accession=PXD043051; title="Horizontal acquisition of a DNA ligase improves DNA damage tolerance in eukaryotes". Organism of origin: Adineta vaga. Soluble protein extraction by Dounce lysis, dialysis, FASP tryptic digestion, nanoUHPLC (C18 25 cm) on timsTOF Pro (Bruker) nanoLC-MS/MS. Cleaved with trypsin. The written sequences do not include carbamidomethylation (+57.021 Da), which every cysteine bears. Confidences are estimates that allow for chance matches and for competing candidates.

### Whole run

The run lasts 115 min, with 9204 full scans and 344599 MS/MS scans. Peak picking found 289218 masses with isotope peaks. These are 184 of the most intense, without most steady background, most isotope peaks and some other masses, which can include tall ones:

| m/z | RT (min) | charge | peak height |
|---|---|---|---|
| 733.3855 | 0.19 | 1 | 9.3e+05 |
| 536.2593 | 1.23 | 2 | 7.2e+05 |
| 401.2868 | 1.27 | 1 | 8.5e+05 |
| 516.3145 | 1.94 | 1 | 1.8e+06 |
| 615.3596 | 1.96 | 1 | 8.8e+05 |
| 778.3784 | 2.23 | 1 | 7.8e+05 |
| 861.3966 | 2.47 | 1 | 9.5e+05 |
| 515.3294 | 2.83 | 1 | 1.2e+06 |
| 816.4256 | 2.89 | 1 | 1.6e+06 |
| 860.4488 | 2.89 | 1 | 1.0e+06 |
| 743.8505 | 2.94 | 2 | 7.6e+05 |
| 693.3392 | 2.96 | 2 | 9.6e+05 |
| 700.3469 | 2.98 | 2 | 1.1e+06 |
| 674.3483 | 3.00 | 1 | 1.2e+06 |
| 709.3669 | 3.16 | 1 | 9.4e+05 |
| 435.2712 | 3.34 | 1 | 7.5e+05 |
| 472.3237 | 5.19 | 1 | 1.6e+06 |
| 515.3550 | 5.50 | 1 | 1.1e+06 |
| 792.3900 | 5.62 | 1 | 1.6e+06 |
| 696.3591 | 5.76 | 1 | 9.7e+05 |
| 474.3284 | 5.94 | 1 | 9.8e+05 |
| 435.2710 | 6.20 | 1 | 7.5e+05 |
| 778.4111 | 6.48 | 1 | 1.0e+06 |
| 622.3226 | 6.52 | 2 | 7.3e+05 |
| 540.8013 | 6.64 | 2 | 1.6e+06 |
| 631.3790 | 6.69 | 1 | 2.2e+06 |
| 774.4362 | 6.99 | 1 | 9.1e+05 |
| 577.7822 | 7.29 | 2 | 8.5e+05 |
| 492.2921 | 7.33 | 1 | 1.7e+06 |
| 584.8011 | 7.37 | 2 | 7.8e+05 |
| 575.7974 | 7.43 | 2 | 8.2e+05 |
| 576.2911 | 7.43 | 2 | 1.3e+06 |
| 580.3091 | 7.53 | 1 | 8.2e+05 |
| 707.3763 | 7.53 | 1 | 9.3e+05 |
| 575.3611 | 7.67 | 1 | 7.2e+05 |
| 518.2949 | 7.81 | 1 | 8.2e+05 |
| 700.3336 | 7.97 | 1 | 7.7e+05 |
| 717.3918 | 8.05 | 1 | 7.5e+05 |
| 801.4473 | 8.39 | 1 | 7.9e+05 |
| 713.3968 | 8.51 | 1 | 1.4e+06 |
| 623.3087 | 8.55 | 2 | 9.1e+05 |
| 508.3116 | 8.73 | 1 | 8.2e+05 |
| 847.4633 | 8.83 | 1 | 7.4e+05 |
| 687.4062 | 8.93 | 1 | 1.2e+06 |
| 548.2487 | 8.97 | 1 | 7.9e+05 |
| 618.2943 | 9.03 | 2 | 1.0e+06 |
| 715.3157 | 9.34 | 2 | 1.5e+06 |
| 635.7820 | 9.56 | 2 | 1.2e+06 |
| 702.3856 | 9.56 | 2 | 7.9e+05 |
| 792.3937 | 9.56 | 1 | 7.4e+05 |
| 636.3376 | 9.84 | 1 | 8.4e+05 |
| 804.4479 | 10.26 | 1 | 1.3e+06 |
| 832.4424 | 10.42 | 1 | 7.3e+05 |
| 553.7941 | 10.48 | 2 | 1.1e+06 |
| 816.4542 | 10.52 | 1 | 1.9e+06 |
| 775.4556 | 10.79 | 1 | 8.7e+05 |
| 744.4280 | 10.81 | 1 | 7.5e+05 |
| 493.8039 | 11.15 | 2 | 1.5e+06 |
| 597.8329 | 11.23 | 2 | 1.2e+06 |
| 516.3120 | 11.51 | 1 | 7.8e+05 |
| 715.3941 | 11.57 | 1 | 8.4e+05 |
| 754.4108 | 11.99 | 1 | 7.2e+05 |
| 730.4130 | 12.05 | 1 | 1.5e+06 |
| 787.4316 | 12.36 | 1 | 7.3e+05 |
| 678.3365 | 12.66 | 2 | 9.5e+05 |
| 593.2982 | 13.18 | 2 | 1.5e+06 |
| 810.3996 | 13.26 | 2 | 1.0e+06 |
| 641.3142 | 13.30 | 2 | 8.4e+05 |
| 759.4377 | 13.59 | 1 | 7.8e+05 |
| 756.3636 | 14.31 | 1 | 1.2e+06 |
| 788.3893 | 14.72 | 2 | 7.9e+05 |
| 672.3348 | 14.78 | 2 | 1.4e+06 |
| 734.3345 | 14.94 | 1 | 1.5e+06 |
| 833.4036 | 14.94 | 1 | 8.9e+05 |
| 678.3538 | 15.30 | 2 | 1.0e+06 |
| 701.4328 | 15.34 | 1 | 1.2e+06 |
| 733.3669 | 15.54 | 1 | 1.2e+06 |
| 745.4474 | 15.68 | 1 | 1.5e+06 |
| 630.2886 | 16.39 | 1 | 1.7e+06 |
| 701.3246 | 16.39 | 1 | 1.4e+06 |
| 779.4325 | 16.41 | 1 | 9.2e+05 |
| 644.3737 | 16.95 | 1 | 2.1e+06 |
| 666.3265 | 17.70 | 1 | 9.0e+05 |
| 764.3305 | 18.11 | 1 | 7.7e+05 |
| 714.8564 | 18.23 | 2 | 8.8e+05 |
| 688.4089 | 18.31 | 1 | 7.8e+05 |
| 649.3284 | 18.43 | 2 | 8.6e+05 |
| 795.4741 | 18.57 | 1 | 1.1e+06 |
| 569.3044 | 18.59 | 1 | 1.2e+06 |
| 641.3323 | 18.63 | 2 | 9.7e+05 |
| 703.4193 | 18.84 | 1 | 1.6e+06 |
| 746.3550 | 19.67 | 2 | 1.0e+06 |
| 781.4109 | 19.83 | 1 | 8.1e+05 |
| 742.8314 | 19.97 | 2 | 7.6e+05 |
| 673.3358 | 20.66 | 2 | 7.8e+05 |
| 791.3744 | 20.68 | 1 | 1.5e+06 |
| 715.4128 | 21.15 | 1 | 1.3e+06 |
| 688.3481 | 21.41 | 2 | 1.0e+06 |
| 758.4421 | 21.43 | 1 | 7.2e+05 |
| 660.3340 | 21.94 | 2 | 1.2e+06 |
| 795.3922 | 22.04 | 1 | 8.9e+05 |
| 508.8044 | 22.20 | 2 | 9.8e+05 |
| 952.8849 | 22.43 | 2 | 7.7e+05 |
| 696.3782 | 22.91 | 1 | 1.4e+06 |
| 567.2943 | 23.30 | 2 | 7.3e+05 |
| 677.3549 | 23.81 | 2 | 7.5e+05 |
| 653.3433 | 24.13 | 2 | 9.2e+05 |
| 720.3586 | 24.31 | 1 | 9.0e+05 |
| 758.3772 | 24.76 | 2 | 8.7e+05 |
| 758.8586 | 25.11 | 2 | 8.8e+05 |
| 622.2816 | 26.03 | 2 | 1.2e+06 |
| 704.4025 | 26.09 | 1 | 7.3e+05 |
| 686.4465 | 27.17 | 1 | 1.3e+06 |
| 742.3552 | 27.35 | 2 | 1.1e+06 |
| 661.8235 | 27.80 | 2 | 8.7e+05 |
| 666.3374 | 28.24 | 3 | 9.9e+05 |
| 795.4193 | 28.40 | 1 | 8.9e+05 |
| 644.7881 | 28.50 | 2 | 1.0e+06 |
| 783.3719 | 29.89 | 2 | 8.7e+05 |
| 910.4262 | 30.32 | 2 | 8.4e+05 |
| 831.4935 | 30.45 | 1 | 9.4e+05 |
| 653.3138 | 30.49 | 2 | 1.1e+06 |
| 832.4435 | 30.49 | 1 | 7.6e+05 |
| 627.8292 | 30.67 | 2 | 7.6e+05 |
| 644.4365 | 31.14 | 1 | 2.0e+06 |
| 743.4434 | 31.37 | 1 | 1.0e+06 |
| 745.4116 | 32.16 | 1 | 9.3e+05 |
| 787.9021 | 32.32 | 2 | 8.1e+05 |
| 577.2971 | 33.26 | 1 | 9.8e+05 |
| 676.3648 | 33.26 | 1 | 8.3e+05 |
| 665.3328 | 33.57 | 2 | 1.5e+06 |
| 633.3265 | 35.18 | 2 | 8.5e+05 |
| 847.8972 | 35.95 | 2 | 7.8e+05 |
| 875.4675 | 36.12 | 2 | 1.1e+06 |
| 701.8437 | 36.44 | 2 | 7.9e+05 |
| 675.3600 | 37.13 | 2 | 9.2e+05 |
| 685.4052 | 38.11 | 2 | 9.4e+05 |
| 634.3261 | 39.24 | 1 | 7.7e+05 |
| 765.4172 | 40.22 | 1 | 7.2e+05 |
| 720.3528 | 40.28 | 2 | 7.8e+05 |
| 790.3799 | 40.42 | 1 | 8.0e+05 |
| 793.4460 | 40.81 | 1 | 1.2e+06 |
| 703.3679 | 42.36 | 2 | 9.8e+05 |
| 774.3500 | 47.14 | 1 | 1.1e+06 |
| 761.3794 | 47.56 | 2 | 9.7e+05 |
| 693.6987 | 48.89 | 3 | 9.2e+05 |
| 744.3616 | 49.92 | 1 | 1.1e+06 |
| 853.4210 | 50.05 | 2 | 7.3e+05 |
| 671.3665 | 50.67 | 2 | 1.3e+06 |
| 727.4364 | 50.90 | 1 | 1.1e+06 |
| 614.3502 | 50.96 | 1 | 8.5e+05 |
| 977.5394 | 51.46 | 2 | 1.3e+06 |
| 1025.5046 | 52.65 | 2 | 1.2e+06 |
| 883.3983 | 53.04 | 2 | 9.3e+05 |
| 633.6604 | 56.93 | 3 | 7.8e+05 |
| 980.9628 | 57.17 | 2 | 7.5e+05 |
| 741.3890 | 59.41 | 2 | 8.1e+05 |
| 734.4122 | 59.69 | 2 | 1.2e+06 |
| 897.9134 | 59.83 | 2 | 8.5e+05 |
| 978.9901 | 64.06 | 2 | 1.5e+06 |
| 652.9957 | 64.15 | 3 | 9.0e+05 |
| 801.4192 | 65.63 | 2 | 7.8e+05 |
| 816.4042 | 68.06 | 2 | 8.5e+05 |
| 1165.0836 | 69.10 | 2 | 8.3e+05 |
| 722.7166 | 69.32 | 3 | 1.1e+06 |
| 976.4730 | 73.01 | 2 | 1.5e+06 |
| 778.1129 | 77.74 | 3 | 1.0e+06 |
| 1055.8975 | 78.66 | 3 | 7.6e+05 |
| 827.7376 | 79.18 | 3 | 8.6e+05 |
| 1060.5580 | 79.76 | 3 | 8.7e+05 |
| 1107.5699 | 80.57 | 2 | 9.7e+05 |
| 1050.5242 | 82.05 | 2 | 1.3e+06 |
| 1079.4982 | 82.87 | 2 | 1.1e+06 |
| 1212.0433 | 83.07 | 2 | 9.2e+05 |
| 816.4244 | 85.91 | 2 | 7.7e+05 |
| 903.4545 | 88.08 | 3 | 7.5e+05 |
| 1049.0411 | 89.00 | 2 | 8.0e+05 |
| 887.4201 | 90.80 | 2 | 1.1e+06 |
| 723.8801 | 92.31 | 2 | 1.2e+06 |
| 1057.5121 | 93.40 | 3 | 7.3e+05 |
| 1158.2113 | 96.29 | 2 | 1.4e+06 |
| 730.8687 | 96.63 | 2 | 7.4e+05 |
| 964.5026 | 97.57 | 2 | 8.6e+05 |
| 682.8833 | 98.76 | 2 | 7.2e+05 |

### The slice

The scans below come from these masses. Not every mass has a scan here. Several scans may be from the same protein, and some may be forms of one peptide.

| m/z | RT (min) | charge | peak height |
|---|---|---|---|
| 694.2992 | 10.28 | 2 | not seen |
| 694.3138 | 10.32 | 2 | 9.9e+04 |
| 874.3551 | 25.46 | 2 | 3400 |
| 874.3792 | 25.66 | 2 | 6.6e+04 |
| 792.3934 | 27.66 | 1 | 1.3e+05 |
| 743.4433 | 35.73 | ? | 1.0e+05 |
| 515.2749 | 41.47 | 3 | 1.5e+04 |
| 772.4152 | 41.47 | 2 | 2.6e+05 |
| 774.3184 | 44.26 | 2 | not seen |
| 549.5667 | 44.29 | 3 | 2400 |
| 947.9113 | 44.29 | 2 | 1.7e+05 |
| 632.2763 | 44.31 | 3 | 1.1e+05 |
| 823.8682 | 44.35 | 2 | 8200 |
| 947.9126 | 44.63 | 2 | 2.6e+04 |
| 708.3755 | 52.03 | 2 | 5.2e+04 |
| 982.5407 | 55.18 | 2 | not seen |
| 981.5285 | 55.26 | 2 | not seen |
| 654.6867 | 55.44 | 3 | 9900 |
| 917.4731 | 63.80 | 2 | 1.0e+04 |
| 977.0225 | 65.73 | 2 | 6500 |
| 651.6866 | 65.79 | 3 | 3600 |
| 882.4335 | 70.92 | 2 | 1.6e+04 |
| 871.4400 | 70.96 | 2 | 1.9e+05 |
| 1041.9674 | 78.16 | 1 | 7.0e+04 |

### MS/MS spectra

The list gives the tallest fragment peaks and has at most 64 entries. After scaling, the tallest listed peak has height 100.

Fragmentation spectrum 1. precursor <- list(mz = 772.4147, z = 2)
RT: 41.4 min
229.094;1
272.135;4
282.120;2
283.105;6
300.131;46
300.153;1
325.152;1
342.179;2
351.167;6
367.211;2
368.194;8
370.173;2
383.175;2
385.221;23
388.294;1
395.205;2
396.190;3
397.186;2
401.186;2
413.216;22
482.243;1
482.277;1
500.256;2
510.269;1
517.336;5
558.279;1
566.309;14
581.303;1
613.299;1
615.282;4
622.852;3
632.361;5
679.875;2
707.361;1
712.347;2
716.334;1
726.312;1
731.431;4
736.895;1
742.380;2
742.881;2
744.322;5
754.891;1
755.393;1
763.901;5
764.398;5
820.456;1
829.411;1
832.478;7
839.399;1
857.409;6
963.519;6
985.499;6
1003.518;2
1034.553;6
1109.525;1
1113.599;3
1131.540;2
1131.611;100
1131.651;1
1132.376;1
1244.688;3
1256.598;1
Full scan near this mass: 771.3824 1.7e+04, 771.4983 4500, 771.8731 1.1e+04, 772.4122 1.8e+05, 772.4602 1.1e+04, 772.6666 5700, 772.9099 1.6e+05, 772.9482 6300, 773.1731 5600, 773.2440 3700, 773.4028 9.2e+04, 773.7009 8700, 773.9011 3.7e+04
Interpretation: not identified

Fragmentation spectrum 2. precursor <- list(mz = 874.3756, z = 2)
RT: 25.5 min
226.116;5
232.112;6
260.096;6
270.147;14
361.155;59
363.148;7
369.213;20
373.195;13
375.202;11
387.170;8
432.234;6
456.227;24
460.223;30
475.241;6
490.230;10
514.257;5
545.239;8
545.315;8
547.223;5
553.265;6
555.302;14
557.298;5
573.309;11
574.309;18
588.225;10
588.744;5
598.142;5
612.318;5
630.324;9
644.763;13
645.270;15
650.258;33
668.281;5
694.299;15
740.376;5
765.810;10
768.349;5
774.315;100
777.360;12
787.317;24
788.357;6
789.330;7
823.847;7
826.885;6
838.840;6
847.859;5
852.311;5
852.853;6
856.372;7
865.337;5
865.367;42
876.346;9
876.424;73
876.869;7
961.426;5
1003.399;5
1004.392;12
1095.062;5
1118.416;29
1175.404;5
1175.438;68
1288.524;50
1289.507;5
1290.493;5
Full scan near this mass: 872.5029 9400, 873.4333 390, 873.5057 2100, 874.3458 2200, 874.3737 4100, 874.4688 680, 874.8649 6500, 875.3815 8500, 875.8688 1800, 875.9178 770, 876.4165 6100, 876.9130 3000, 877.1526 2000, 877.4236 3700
Interpretation: TVCVLGDESHCDEAR, 99%
Annotation: b3 361.155, y3 375.202, b4 460.223, y4 490.230, a5 545.315, b5-H2O 555.302, b5 573.309, y10²⁺ 588.225, b6-H2O 612.318, b6 630.324, y11²⁺ 644.763, y11²⁺+i 645.270, y5 650.258, y12²⁺ 694.299, y13-NH3²⁺ 765.810, y13²⁺ 774.315, y6 787.317, y14²⁺ 823.847, parent-H2O²⁺ 865.367, b9 961.426, y8 1003.399, y9 1118.416, y10 1175.438, y11 1288.524

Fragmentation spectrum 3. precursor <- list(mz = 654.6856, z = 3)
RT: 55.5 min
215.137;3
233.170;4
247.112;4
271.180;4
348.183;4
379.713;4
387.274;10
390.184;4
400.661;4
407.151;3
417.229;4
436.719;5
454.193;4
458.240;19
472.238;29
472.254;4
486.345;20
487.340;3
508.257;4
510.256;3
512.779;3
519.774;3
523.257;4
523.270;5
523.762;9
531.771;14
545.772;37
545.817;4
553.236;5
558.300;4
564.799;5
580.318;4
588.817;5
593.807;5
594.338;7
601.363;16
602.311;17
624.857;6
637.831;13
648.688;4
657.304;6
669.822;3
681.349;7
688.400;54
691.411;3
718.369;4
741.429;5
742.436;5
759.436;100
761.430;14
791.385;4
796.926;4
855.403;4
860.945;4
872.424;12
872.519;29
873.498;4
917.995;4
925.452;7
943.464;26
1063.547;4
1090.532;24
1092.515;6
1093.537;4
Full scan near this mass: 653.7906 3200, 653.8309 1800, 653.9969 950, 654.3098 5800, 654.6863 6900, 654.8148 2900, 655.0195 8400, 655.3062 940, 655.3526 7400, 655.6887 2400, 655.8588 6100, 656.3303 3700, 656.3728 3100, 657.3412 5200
Interpretation: KLSHQYDAFLASDVVIR, 99%
Annotation: y2-NH3 271.180, y3 387.274, b7²⁺ 436.719, b8²⁺ 472.238, y4 486.345, b9²⁺ 545.772, y10²⁺ 545.817, b10-NH3²⁺ 593.807, b5 594.338, y5 601.363, b10²⁺ 602.311, b11²⁺ 637.831, parent-H2O³⁺ 648.688, b12²⁺ 681.349, y6 688.400, y7-H2O 741.429, y7 759.436, b7-NH3 855.403, y15²⁺ 860.945, b7 872.424, y8 872.519, b8-H2O 925.452, b8 943.464, b9 1090.532

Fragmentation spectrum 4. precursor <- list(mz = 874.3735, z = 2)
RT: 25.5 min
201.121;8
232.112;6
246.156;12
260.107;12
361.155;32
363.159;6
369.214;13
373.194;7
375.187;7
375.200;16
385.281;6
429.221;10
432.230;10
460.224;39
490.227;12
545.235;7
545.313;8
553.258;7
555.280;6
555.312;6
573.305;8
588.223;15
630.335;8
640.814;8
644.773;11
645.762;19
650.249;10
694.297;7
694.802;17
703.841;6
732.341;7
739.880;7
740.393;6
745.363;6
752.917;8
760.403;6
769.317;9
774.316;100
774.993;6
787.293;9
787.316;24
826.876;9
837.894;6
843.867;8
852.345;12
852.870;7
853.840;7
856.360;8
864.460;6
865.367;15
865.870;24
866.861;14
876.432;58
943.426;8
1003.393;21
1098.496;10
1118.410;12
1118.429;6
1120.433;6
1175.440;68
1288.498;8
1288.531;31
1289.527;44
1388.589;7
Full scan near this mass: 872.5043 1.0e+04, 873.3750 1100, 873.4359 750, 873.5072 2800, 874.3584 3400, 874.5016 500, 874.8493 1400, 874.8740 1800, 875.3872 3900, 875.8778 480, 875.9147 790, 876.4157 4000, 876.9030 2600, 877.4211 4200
Same precursor as scan 2 and at about the same time. Shared peaks include that scan's y8, y9, y10, y10²⁺, y11, y11²⁺, y12²⁺ and y13²⁺.
Interpretation: TVCVLGDESHCDEAR, 99%
Annotation: b2 201.121, internal VC-CO 232.112, y2 246.156, internal VC 260.107, b3 361.155, internal CVL 373.194, y3 375.200, a4 432.230, b4 460.224, y4 490.227, a5 545.313, b5 573.305, y10²⁺ 588.223, b6 630.335, y11²⁺ 644.773, y5 650.249, y12²⁺ 694.297, b7 745.363, y6-H2O 769.317, y13²⁺ 774.316, y6 787.316, parent-H2O²⁺ 865.367, parent-NH3²⁺ 865.870, b9-H2O 943.426, y8 1003.393, b10 1098.496, y9 1118.410, y10 1175.440, y11 1288.531, y11+i 1289.527

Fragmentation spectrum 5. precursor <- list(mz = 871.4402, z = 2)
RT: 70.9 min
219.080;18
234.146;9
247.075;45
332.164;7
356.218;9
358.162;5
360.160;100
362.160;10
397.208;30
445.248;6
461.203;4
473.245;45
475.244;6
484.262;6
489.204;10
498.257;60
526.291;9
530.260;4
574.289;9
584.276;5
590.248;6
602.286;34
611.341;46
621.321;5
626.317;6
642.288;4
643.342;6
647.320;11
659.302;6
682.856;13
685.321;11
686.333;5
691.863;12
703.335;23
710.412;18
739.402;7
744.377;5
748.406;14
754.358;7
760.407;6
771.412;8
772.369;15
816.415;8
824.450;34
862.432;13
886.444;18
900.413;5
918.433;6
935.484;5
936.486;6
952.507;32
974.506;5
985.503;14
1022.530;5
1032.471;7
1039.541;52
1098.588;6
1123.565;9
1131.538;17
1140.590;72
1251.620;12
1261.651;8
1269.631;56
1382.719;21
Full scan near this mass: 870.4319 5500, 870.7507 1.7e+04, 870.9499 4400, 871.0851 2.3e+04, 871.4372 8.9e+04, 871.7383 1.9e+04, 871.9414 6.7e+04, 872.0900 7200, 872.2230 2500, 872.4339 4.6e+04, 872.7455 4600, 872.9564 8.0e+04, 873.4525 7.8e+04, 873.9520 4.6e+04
Interpretation: DMLLETSQNVLTYSK, 99%
Annotation: a2 219.080, y2 234.146, b2 247.075, a3 332.164, internal LLE 356.218, b3 360.160, y3 397.208, a4 445.248, b4 473.245, y4 498.257, a5 574.289, b5-H2O 584.276, b5 602.286, y5 611.341, y11-H2O²⁺ 626.317, y12-H2O²⁺ 682.856, b6-H2O 685.321, y12²⁺ 691.863, b6 703.335, y6 710.412, y13-H2O²⁺ 739.402, y13²⁺ 748.406, y7 824.450, parent-H2O²⁺ 862.432, b8-H2O 900.413, b8 918.433, y8-NH3 935.484, y8 952.507, b9 1032.471, y9 1039.541, y10-NH3 1123.565, b10 1131.538, y10 1140.590, y11-H2O 1251.620, y11 1269.631, y12 1382.719

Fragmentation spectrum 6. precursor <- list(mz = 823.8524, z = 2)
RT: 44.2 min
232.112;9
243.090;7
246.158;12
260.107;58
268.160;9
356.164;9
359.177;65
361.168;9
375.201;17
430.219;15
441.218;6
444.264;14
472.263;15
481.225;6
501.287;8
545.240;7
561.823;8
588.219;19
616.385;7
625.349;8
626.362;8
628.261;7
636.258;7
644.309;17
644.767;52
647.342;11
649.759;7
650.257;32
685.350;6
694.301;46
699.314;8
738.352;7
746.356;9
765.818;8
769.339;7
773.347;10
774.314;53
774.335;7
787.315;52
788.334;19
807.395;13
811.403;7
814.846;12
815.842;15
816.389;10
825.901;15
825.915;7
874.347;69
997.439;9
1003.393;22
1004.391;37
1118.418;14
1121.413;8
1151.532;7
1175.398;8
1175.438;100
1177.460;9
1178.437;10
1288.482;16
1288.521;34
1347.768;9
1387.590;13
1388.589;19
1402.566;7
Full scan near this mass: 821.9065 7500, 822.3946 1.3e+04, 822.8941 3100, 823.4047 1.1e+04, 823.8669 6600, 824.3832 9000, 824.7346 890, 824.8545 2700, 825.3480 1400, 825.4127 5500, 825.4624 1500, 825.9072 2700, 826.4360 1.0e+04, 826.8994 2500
Compared with scan 4, this peptide measures about 101.04 Da lighter. Recurring here: scan 4's y8, y9, y10, y10²⁺, y11, y11²⁺, y12²⁺ and y13²⁺. Shifted by that mass: scan 4's b3 to 260.107 (b2 here), b4 to 359.177 (b3 here), b5 to 472.263 (b4 here), b7 to 644.309 (b6 here), b10 to 997.439 (b9 here).
Interpretation: VCVLGDESHCDEAR, 99%
Annotation: a2 232.112, y2 246.158, b2 260.107, b3 359.177, y3 375.201, a4 444.264, b4 472.263, y10²⁺ 588.219, y11-NH3²⁺ 636.258, b6 644.309, y11²⁺ 644.767, y5 650.257, y12²⁺ 694.301, b7 773.347, y13²⁺ 774.314, y6 787.315, parent-H2O²⁺ 814.846, y7 874.347, b9 997.439, y8 1003.393, y9 1118.418, y10 1175.438, y11 1288.521, y12 1387.590, y12+i 1388.589

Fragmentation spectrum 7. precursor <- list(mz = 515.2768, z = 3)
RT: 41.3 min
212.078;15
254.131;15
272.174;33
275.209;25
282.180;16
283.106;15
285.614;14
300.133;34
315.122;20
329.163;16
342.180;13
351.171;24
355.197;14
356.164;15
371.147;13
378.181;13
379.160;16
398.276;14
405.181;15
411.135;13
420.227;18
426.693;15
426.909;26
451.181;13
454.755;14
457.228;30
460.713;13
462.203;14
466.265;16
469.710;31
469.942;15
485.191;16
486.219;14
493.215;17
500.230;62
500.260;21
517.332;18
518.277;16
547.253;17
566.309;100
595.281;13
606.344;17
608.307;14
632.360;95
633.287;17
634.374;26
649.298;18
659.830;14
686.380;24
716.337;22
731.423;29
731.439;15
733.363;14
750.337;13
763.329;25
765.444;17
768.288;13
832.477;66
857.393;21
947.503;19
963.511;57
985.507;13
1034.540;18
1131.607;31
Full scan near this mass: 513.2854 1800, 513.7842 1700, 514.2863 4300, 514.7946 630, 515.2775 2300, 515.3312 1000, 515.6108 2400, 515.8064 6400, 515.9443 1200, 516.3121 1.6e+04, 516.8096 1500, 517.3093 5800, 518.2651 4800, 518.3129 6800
Interpretation: not identified

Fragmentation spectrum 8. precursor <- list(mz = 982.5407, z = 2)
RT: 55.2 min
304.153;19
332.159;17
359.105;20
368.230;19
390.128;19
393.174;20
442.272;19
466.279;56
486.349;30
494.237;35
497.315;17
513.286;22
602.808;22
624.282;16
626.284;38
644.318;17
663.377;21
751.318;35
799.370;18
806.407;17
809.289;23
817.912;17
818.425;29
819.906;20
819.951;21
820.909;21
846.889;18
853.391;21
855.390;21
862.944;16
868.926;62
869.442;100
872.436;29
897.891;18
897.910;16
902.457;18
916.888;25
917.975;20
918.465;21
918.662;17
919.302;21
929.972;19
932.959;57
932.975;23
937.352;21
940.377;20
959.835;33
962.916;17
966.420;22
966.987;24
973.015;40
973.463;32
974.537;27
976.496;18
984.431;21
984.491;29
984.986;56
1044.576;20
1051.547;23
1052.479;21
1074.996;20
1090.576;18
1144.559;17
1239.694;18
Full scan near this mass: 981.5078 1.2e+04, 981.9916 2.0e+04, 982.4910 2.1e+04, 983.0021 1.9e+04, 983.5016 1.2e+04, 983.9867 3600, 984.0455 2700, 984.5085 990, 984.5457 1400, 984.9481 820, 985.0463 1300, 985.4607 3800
Interpretation: KLSHQYDAFLASDVVIR at M+2, 20%; or ISETNVQSRTKVETIEK at M+2, 10%
Annotation, assuming the first: b4 466.279, y4 486.349, b7-NH3 855.390, b7 872.436, parent-NH3²⁺ 973.015

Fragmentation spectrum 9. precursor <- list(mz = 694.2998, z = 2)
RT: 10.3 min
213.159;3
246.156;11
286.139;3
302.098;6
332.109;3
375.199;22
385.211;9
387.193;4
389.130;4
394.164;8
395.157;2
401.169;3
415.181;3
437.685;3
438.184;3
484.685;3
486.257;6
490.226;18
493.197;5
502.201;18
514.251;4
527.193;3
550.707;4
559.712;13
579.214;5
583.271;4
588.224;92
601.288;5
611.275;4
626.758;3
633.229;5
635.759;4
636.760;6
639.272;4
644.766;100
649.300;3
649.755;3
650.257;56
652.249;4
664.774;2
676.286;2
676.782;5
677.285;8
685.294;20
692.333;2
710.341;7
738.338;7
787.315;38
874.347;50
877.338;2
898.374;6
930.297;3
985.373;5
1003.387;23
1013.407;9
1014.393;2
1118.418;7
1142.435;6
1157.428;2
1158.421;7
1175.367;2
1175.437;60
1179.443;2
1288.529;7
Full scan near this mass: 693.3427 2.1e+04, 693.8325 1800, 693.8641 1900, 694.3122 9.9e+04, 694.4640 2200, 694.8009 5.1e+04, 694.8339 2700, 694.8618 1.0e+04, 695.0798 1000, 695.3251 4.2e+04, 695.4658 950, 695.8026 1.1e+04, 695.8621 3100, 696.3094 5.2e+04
Relative to scan 6, the neutral mass is about 259.11 Da lighter. The peaks in common include scan 6's y6, y7, y8, y9, y10, y10²⁺, y11 and y11²⁺. Moved by the same mass: scan 6's b4 to 213.159 (b2 here), b6 to 385.211 (b4 here), b7 to 514.251 (b5 here), b9 to 738.338 (b7 here).
Interpretation: VLGDESHCDEAR, 99%
Annotation: b2 213.159, y2 246.156, internal LGD 286.139, internal GDE 302.098, internal DES 332.109, y3 375.199, b4 385.211, internal GDES 389.130, y6²⁺ 394.164, internal LGDE 415.181, y7²⁺ 437.685, y7²⁺+i 438.184, a5 486.257, y4 490.226, y8-H2O²⁺ 493.197, y8²⁺ 502.201, b5 514.251, y9-H2O²⁺ 550.707, y9²⁺ 559.712, y10-H2O²⁺ 579.214, b6-H2O 583.271, y10²⁺ 588.224, b6 601.288, y5-NH3 633.229, y11-H2O²⁺ 635.759, y11²⁺ 644.766, y5 650.257, parent-H2O²⁺ 685.294, b7 738.338, y6 787.315, y7 874.347, b8 898.374, y8-H2O 985.373, y8 1003.387, b9 1013.407, y9 1118.418, b10 1142.435, y10-H2O 1157.428, y10-NH3 1158.421, y10 1175.437, y11 1288.529

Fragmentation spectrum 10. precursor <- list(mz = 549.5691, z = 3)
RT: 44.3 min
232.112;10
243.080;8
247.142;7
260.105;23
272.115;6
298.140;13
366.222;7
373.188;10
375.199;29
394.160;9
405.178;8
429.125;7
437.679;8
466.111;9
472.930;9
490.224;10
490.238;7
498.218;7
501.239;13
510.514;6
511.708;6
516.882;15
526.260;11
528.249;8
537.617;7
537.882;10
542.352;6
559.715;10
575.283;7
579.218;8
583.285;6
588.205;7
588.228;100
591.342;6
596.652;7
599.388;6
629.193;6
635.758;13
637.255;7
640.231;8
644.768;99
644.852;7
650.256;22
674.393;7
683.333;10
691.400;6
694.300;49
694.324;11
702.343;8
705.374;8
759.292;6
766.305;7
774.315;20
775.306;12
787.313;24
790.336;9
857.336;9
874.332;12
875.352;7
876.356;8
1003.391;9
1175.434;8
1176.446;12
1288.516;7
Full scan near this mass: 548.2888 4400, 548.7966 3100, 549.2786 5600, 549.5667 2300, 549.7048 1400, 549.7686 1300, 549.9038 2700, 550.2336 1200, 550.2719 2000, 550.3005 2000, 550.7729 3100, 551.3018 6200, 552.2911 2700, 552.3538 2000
Same neutral mass as scan 6, in a different charge state and at about the same time. Shared peaks include that scan's y7, y8, y10, y10²⁺, y11, y11²⁺, y12²⁺ and y13²⁺.
Interpretation: VCVLGDESHCDEAR, 99%
Annotation: a2 232.112, b2 260.105, internal CVL 373.188, y3 375.199, y6²⁺ 394.160, y7²⁺ 437.679, y4 490.224, y9²⁺ 559.715, y10-H2O²⁺ 579.218, y10²⁺ 588.228, y11-H2O²⁺ 635.758, y11²⁺ 644.768, y5 650.256, y12²⁺ 694.300, y13²⁺ 774.315, y6 787.313, y7-NH3 857.336, y7 874.332, y8 1003.391, y10 1175.434, y10+i 1176.446, y11 1288.516

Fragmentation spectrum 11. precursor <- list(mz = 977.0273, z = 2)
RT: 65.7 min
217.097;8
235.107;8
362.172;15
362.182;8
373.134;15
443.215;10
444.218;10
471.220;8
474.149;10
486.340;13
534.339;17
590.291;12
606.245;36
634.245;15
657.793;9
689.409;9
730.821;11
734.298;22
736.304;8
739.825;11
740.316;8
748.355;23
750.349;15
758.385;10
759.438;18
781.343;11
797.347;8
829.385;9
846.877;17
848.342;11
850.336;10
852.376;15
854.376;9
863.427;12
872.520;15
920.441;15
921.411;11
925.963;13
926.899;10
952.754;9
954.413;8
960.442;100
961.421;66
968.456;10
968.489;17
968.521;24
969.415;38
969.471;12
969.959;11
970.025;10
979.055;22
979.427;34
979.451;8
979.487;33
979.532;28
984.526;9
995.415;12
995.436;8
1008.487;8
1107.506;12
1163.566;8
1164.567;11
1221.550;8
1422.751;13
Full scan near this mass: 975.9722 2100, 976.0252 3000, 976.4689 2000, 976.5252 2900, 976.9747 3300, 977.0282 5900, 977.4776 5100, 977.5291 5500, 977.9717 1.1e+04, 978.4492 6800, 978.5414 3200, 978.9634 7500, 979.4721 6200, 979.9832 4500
Interpretation: KLSQQYDAFLASDVVIR, 90%
Annotation: y4 486.340, y7 759.438, b7 863.427, y8 872.520, parent-NH3²⁺ 968.521

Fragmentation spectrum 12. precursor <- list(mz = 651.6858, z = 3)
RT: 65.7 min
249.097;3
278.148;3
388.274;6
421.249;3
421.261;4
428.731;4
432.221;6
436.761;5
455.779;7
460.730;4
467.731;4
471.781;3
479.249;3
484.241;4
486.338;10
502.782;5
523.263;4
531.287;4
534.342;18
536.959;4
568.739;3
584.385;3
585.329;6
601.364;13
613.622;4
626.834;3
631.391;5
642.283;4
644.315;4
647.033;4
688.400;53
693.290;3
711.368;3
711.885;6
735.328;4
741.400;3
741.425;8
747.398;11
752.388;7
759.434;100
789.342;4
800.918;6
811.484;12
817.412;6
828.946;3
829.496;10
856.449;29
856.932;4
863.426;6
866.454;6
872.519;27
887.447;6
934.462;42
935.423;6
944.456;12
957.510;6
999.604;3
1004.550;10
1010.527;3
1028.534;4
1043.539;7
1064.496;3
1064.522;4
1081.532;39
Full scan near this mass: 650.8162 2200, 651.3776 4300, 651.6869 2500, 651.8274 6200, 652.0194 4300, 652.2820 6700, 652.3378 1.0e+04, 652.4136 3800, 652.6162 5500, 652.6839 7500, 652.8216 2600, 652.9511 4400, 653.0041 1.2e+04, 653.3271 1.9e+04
Same neutral mass as scan 11, at another charge and at about the same time. The peaks in common include that scan's b7, y4, y7 and y8.
Interpretation: KLSQQYDAFLASDVVIR, 99%
Annotation: b7²⁺ 432.221, y8²⁺ 436.761, b8²⁺ 467.731, y4 486.338, b5 585.329, y5 601.364, y6 688.400, y7-H2O 741.425, y7 759.434, b7 863.426, y8 872.519, b8 934.462, b9-NH3 1064.496, b9 1081.532

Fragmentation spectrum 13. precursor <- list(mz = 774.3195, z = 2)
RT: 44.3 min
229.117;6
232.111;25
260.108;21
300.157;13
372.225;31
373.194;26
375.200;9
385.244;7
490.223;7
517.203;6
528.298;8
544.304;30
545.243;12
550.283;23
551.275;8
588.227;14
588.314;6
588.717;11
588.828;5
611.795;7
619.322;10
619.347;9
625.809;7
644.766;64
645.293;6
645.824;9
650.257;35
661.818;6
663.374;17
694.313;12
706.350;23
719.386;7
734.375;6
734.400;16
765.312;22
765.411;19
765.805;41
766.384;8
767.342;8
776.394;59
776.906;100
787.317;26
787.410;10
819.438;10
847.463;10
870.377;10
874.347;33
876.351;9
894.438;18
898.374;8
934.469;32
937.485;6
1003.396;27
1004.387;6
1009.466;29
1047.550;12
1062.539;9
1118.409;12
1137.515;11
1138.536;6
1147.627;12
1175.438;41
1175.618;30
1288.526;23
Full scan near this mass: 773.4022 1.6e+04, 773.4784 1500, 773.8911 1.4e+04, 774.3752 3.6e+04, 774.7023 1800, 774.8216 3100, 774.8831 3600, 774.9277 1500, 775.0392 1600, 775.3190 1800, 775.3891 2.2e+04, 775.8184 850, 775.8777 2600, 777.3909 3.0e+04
Relative to scan 10, the neutral mass is about 99.06 Da lighter. Shared peaks include scan 10's y5, y6, y7, y8, y10, y10²⁺, y11 and y11²⁺.
Interpretation: CVLGDESHCDEAR, 99%
Annotation: a2 232.111, b2 260.108, b3 373.194, y3 375.200, y4 490.223, b5 545.243, y10²⁺ 588.227, y11²⁺ 644.766, y5 650.257, parent-H2O²⁺ 765.312, parent-NH3²⁺ 765.805, y6 787.317, a8 870.377, y7 874.347, b8 898.374, y8 1003.396, y9 1118.409, y10 1175.438, y11 1288.526

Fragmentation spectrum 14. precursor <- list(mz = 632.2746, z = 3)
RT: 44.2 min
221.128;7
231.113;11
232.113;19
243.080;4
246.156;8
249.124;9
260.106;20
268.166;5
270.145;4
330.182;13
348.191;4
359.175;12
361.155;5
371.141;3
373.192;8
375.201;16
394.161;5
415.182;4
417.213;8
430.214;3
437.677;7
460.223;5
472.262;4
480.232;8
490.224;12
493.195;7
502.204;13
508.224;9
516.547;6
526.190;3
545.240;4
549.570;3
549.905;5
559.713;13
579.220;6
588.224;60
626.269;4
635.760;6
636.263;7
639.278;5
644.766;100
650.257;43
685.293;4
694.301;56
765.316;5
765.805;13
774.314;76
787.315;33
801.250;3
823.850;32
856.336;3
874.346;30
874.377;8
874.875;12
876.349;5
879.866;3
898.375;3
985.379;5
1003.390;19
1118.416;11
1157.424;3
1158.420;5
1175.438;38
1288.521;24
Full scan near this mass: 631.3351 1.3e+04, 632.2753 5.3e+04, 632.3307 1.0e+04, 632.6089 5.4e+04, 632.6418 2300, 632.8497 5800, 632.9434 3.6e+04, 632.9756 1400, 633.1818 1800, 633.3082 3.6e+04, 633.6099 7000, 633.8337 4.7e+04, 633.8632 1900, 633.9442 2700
Compared with scan 2, the neutral mass is about 147.07 Da heavier. The peaks in common include scan 2's y9, y10, y10²⁺, y11, y11²⁺, y12²⁺, y13²⁺ and y14²⁺. Shifted by that mass: scan 2's b3 to 508.224 (b4 here).
Interpretation: FTVCVLGDESHCDEAR, 99%
Annotation: a2 221.128, b2-H2O 231.113, internal VC-CO 232.113, y2 246.156, b2 249.124, internal VC 260.106, b3-H2O 330.182, b3 348.191, internal VCV 359.175, internal TVC 361.155, internal CVL 373.192, y3 375.201, y6²⁺ 394.161, internal LGDE 415.182, internal CVLG 430.214, y7²⁺ 437.677, internal TVCV 460.223, internal VCVL 472.262, y4 490.224, y8-H2O²⁺ 493.195, y8²⁺ 502.204, b4 508.224, y13³⁺ 516.547, y14³⁺ 549.570, y14³⁺+i 549.905, y9²⁺ 559.713, y10-H2O²⁺ 579.220, y10²⁺ 588.224, parent-H2O³⁺ 626.269, y11-H2O²⁺ 635.760, y11-H2O²⁺+i 636.263, y11²⁺ 644.766, y5 650.257, y12-H2O²⁺ 685.293, y12²⁺ 694.301, y13-H2O²⁺ 765.316, y13-NH3²⁺ 765.805, y13²⁺ 774.314, y6 787.315, y14²⁺ 823.850, y7-H2O 856.336, y7 874.346, y15²⁺ 874.377, y15²⁺+i 874.875, y8-H2O 985.379, y8 1003.390, y9 1118.416, y10-H2O 1157.424, y10-NH3 1158.420, y10 1175.438, y11 1288.521

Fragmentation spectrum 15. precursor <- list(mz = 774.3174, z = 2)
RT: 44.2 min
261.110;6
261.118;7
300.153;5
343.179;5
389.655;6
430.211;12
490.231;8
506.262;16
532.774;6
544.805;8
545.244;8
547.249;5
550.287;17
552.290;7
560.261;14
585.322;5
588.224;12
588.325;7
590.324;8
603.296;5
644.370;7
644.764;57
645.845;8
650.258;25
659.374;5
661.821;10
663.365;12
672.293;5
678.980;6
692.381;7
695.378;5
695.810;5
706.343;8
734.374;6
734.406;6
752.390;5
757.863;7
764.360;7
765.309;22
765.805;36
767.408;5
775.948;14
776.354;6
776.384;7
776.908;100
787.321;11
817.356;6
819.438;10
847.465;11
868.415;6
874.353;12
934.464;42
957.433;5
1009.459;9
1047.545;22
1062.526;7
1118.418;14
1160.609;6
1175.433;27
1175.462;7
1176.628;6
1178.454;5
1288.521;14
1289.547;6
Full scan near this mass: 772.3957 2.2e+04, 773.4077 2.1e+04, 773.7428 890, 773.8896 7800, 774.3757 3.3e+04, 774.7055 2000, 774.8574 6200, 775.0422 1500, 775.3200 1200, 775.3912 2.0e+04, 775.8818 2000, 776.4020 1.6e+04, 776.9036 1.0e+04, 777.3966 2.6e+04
The same precursor as scan 13 and at about the same time. Recurring here: scan 13's y5, y6, y7, y9, y10, y10²⁺, y11 and y11²⁺.
Interpretation: CVLGDESHCDEAR, 99%
Annotation: b4 430.211, y4 490.231, b5 545.244, y10²⁺ 588.224, y11²⁺ 644.764, y5 650.258, parent-H2O²⁺ 765.309, parent-NH3²⁺ 765.805, y6 787.321, y7 874.353, y9 1118.418, y10 1175.433, y11 1288.521

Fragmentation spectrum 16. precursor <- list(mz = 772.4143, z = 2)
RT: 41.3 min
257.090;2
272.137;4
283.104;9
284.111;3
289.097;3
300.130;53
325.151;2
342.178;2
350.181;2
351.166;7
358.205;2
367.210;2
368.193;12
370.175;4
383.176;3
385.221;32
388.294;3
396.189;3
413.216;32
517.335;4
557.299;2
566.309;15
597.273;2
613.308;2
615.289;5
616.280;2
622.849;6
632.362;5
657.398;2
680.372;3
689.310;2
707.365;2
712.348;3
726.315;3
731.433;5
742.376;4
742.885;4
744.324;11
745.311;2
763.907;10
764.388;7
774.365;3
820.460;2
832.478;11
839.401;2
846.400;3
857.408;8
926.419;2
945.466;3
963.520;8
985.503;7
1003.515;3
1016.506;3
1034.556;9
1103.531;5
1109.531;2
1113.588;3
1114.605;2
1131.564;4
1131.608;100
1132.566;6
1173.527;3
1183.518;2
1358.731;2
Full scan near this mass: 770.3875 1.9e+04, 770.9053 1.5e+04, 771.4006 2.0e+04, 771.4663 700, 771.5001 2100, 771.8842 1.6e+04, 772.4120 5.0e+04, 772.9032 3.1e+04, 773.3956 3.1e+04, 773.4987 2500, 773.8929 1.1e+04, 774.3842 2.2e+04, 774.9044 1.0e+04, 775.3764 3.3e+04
Interpretation: no peptide assigned

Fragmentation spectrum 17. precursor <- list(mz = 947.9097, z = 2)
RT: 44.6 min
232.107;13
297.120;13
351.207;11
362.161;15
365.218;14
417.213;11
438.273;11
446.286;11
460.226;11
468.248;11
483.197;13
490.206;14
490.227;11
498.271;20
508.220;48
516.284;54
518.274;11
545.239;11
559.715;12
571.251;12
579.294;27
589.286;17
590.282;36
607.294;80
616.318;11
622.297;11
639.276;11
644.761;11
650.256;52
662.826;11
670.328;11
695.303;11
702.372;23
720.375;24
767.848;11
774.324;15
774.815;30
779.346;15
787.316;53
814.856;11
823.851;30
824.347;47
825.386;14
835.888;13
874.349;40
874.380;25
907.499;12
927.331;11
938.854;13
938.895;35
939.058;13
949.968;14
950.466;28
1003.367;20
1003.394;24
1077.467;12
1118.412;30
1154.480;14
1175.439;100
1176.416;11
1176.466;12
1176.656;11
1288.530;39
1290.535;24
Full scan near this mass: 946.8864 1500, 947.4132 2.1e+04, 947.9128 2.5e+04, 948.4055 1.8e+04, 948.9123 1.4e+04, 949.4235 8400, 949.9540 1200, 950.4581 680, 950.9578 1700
Same neutral mass as scan 14, in a different charge state and at about the same time. Shared peaks include scan 14's y9, y9²⁺, y10, y11, y11²⁺, y13²⁺, y14²⁺ and y15²⁺.
Interpretation: FTVCVLGDESHCDEAR, 99%
Annotation: internal TVCV 460.226, b4-H2O 490.206, y4 490.227, b4 508.220, y9²⁺ 559.715, a5 579.294, b5-H2O 589.286, b5 607.294, y11²⁺ 644.761, y5 650.256, b6-H2O 702.372, b6 720.375, y13²⁺ 774.324, y6 787.316, y14-H2O²⁺ 814.856, y14²⁺ 823.851, y14²⁺+i 824.347, y7 874.349, y15²⁺ 874.380, parent-H2O²⁺ 938.895, y8 1003.394, y9 1118.412, y10 1175.439, y11 1288.530

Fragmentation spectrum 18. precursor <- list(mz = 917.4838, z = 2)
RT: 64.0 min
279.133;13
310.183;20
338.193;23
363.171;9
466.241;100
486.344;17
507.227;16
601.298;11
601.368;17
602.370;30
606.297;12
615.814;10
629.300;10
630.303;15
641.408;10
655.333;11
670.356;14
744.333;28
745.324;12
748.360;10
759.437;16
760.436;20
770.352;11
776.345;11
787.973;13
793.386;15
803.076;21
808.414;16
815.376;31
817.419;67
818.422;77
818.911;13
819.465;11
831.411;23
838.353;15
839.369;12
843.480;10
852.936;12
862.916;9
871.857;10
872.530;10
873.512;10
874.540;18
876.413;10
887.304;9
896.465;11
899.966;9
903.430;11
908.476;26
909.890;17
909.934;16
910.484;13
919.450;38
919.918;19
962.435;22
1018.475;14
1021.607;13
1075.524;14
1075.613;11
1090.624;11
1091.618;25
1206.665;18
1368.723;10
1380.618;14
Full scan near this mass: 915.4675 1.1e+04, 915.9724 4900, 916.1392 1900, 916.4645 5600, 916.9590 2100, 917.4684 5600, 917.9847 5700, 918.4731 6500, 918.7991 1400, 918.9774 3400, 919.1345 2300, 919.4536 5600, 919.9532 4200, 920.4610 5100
Relative to scan 3, the neutral mass is about 128.08 Da lighter. The peaks in common include that scan's y4, y5, y7 and y8. Shifted by that mass: scan 3's b7 to 744.333 (b6 here), b8 to 815.376 (b7 here), b9 to 962.435 (b8 here).
Interpretation: LSHQYDAFLASDVVIR, 99%
Annotation: a3 310.183, b4 466.241, y4 486.344, y5 601.368, b5 629.300, b6 744.333, y7 759.437, y14-H2O²⁺ 808.414, b7 815.376, y14²⁺ 817.419, y8 872.530, parent-H2O²⁺ 908.476, b8 962.435, b9 1075.524, y10 1090.624, y12 1368.723

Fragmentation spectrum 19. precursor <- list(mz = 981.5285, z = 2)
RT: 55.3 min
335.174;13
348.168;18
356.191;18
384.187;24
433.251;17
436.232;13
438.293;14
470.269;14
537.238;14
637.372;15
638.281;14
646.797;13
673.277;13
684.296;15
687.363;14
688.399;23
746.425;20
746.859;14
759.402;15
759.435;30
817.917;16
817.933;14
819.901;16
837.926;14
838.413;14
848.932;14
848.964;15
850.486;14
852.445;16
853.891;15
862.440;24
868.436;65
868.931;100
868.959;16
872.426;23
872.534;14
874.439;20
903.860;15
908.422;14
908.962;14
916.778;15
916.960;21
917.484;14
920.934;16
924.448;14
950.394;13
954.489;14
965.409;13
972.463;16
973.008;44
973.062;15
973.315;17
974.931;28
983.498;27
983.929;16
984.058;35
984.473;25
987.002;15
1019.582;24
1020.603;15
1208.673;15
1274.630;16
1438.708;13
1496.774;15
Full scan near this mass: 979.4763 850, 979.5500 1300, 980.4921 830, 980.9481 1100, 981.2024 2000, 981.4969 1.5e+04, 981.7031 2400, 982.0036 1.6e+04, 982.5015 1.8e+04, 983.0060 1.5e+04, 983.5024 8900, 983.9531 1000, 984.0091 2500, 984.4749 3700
The same neutral mass as scan 3, at another charge and at about the same time. The peaks in common include scan 3's b7, y6 and y7.
Interpretation: KLSHQYDAFLASDVVIR, 99%
Annotation: y6 688.399, y7 759.435, b15²⁺ 837.926, b7 872.426, y16-NH3²⁺ 908.962, y16²⁺ 917.484, parent-NH3²⁺ 973.008, y9 1019.582, y13 1496.774

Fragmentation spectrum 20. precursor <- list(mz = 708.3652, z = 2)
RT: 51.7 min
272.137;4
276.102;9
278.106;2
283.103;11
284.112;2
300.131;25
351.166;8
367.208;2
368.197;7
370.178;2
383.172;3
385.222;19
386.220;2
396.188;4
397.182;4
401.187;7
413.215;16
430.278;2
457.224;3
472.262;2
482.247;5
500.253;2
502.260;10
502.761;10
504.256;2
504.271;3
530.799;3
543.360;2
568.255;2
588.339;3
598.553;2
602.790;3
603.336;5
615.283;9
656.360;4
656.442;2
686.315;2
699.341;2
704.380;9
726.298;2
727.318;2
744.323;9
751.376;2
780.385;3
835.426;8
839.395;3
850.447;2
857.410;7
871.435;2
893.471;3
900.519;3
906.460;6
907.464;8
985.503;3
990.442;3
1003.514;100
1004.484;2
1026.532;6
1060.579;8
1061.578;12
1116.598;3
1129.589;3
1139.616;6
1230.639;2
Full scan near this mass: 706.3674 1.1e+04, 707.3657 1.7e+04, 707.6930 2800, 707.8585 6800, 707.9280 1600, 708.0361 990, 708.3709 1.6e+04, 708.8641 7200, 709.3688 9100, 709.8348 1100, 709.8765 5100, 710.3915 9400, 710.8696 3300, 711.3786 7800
Interpretation: none found

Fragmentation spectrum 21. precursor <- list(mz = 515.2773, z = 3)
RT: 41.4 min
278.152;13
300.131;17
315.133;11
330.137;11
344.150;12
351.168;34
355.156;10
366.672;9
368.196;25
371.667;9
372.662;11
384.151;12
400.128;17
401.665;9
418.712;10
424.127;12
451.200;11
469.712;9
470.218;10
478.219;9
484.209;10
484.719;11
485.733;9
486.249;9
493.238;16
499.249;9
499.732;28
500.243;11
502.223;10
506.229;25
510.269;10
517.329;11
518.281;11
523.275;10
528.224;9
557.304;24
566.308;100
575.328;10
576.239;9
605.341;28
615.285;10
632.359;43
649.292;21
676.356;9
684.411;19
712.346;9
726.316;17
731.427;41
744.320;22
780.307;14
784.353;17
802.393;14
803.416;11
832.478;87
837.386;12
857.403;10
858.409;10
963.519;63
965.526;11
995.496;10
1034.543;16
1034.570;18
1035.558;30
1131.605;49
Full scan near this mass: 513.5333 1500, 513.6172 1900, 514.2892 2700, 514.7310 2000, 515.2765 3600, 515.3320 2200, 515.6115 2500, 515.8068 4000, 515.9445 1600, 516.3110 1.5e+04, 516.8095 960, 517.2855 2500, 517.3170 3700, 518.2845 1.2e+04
Interpretation: no peptide assigned

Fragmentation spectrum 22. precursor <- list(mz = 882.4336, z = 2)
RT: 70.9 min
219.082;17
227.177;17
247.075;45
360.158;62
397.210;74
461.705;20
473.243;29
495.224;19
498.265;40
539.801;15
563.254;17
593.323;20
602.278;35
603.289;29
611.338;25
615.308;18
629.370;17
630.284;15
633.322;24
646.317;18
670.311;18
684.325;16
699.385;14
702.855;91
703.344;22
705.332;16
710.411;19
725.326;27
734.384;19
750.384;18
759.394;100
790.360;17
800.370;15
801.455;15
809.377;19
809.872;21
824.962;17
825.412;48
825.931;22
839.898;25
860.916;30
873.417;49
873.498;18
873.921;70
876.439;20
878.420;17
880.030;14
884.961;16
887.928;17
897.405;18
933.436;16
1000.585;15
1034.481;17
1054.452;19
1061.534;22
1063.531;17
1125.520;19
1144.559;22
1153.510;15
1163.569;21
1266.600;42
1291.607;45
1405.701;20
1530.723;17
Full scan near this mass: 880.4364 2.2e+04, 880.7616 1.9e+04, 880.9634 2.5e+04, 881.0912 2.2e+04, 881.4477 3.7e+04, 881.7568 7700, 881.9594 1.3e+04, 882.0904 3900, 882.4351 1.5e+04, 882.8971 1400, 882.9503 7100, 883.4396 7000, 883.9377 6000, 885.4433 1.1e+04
Interpretation: no peptide assigned

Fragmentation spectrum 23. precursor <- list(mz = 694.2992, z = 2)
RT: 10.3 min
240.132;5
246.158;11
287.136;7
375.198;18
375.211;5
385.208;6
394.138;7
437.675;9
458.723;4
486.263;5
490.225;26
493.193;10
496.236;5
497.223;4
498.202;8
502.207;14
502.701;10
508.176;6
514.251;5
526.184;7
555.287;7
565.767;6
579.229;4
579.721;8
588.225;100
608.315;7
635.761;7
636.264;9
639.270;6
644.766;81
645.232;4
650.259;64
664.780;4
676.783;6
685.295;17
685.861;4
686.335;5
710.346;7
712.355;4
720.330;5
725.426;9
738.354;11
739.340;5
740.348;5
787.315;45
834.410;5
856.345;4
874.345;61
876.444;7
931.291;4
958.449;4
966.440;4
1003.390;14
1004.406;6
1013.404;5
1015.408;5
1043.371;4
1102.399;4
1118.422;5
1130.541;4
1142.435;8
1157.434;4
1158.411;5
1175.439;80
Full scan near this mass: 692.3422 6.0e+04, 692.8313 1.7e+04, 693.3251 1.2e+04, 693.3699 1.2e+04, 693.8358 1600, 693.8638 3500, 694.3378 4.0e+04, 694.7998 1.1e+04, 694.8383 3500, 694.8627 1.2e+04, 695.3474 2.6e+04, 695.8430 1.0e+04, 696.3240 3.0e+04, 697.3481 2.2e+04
Same precursor as scan 9 and at about the same time. Recurring here: that scan's y7, y7²⁺, y8, y8²⁺, y9, y10, y10²⁺ and y11²⁺.
Interpretation: VLGDESHCDEAR, 99%
Annotation: y2 246.158, y3 375.198, b4 385.208, y7²⁺ 437.675, y4 490.225, y8-H2O²⁺ 493.193, b5-H2O 496.236, b9-H2O²⁺ 498.202, y8²⁺ 502.207, b5 514.251, y10²⁺ 588.225, y11-H2O²⁺ 635.761, y11-NH3²⁺ 636.264, y11²⁺ 644.766, y5 650.259, parent-H2O²⁺ 685.295, a7 710.346, b7-H2O 720.330, b7 738.354, y6 787.315, y7-H2O 856.345, y7 874.345, y8 1003.390, b9 1013.404, y9 1118.422, b10 1142.435, y10-H2O 1157.434, y10-NH3 1158.411, y10 1175.439

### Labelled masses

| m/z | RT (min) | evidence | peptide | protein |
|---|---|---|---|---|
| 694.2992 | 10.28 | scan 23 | VLGDESHCDEAR | Ribosomal protein (A0A815KYM3) |
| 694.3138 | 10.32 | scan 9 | VLGDESHCDEAR | Ribosomal protein (A0A815KYM3) |
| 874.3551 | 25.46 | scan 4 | TVCVLGDESHCDEAR | Ribosomal protein (A0A815KYM3) |
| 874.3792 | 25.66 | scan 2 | TVCVLGDESHCDEAR | Ribosomal protein (A0A815KYM3) |
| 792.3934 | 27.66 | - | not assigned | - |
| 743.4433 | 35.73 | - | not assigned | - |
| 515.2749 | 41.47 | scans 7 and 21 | not assigned | - |
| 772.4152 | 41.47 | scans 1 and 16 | not assigned | - |
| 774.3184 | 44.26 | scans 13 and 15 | CVLGDESHCDEAR | Ribosomal protein (A0A815KYM3) |
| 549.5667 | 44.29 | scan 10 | VCVLGDESHCDEAR | Ribosomal protein (A0A815KYM3) |
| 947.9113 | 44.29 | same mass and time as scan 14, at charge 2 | FTVCVLGDESHCDEAR | Ribosomal protein (A0A815KYM3) |
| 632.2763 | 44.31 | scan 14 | FTVCVLGDESHCDEAR | Ribosomal protein (A0A815KYM3) |
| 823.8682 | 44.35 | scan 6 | VCVLGDESHCDEAR | Ribosomal protein (A0A815KYM3) |
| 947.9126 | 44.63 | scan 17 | FTVCVLGDESHCDEAR | Ribosomal protein (A0A815KYM3) |
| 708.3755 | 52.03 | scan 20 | not assigned | - |
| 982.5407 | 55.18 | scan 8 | KLSHQYDAFLASDVVIR at M+2 (only a guess) | a variant or close relative of Ribosomal protein (A0A815KYM3), if the peptide is right |
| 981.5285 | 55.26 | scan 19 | KLSHQYDAFLASDVVIR | a variant or close relative of Ribosomal protein (A0A815KYM3) |
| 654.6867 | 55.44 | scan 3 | KLSHQYDAFLASDVVIR | a variant or close relative of Ribosomal protein (A0A815KYM3) |
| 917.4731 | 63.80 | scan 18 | LSHQYDAFLASDVVIR | a variant or close relative of Ribosomal protein (A0A815KYM3) |
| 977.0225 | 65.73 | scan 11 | KLSQQYDAFLASDVVIR | Ribosomal protein (A0A815KYM3) |
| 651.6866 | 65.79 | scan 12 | KLSQQYDAFLASDVVIR | Ribosomal protein (A0A815KYM3) |
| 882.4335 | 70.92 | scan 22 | not assigned | - |
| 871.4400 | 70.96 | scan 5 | DMLLETSQNVLTYSK | Ribosomal protein (A0A815KYM3) |
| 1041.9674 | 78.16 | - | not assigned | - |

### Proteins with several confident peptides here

- Scans 2, 3, 4, 5, 6, 9, 10, 11, 12, 13, 14, 15, 17, 18, 19 and 23: 9 peptides of Ribosomal protein (EDS130_LOCUS36121, A0A815KYM3, Adineta ricciae) or of its close relatives. Scan 8 may belong here too.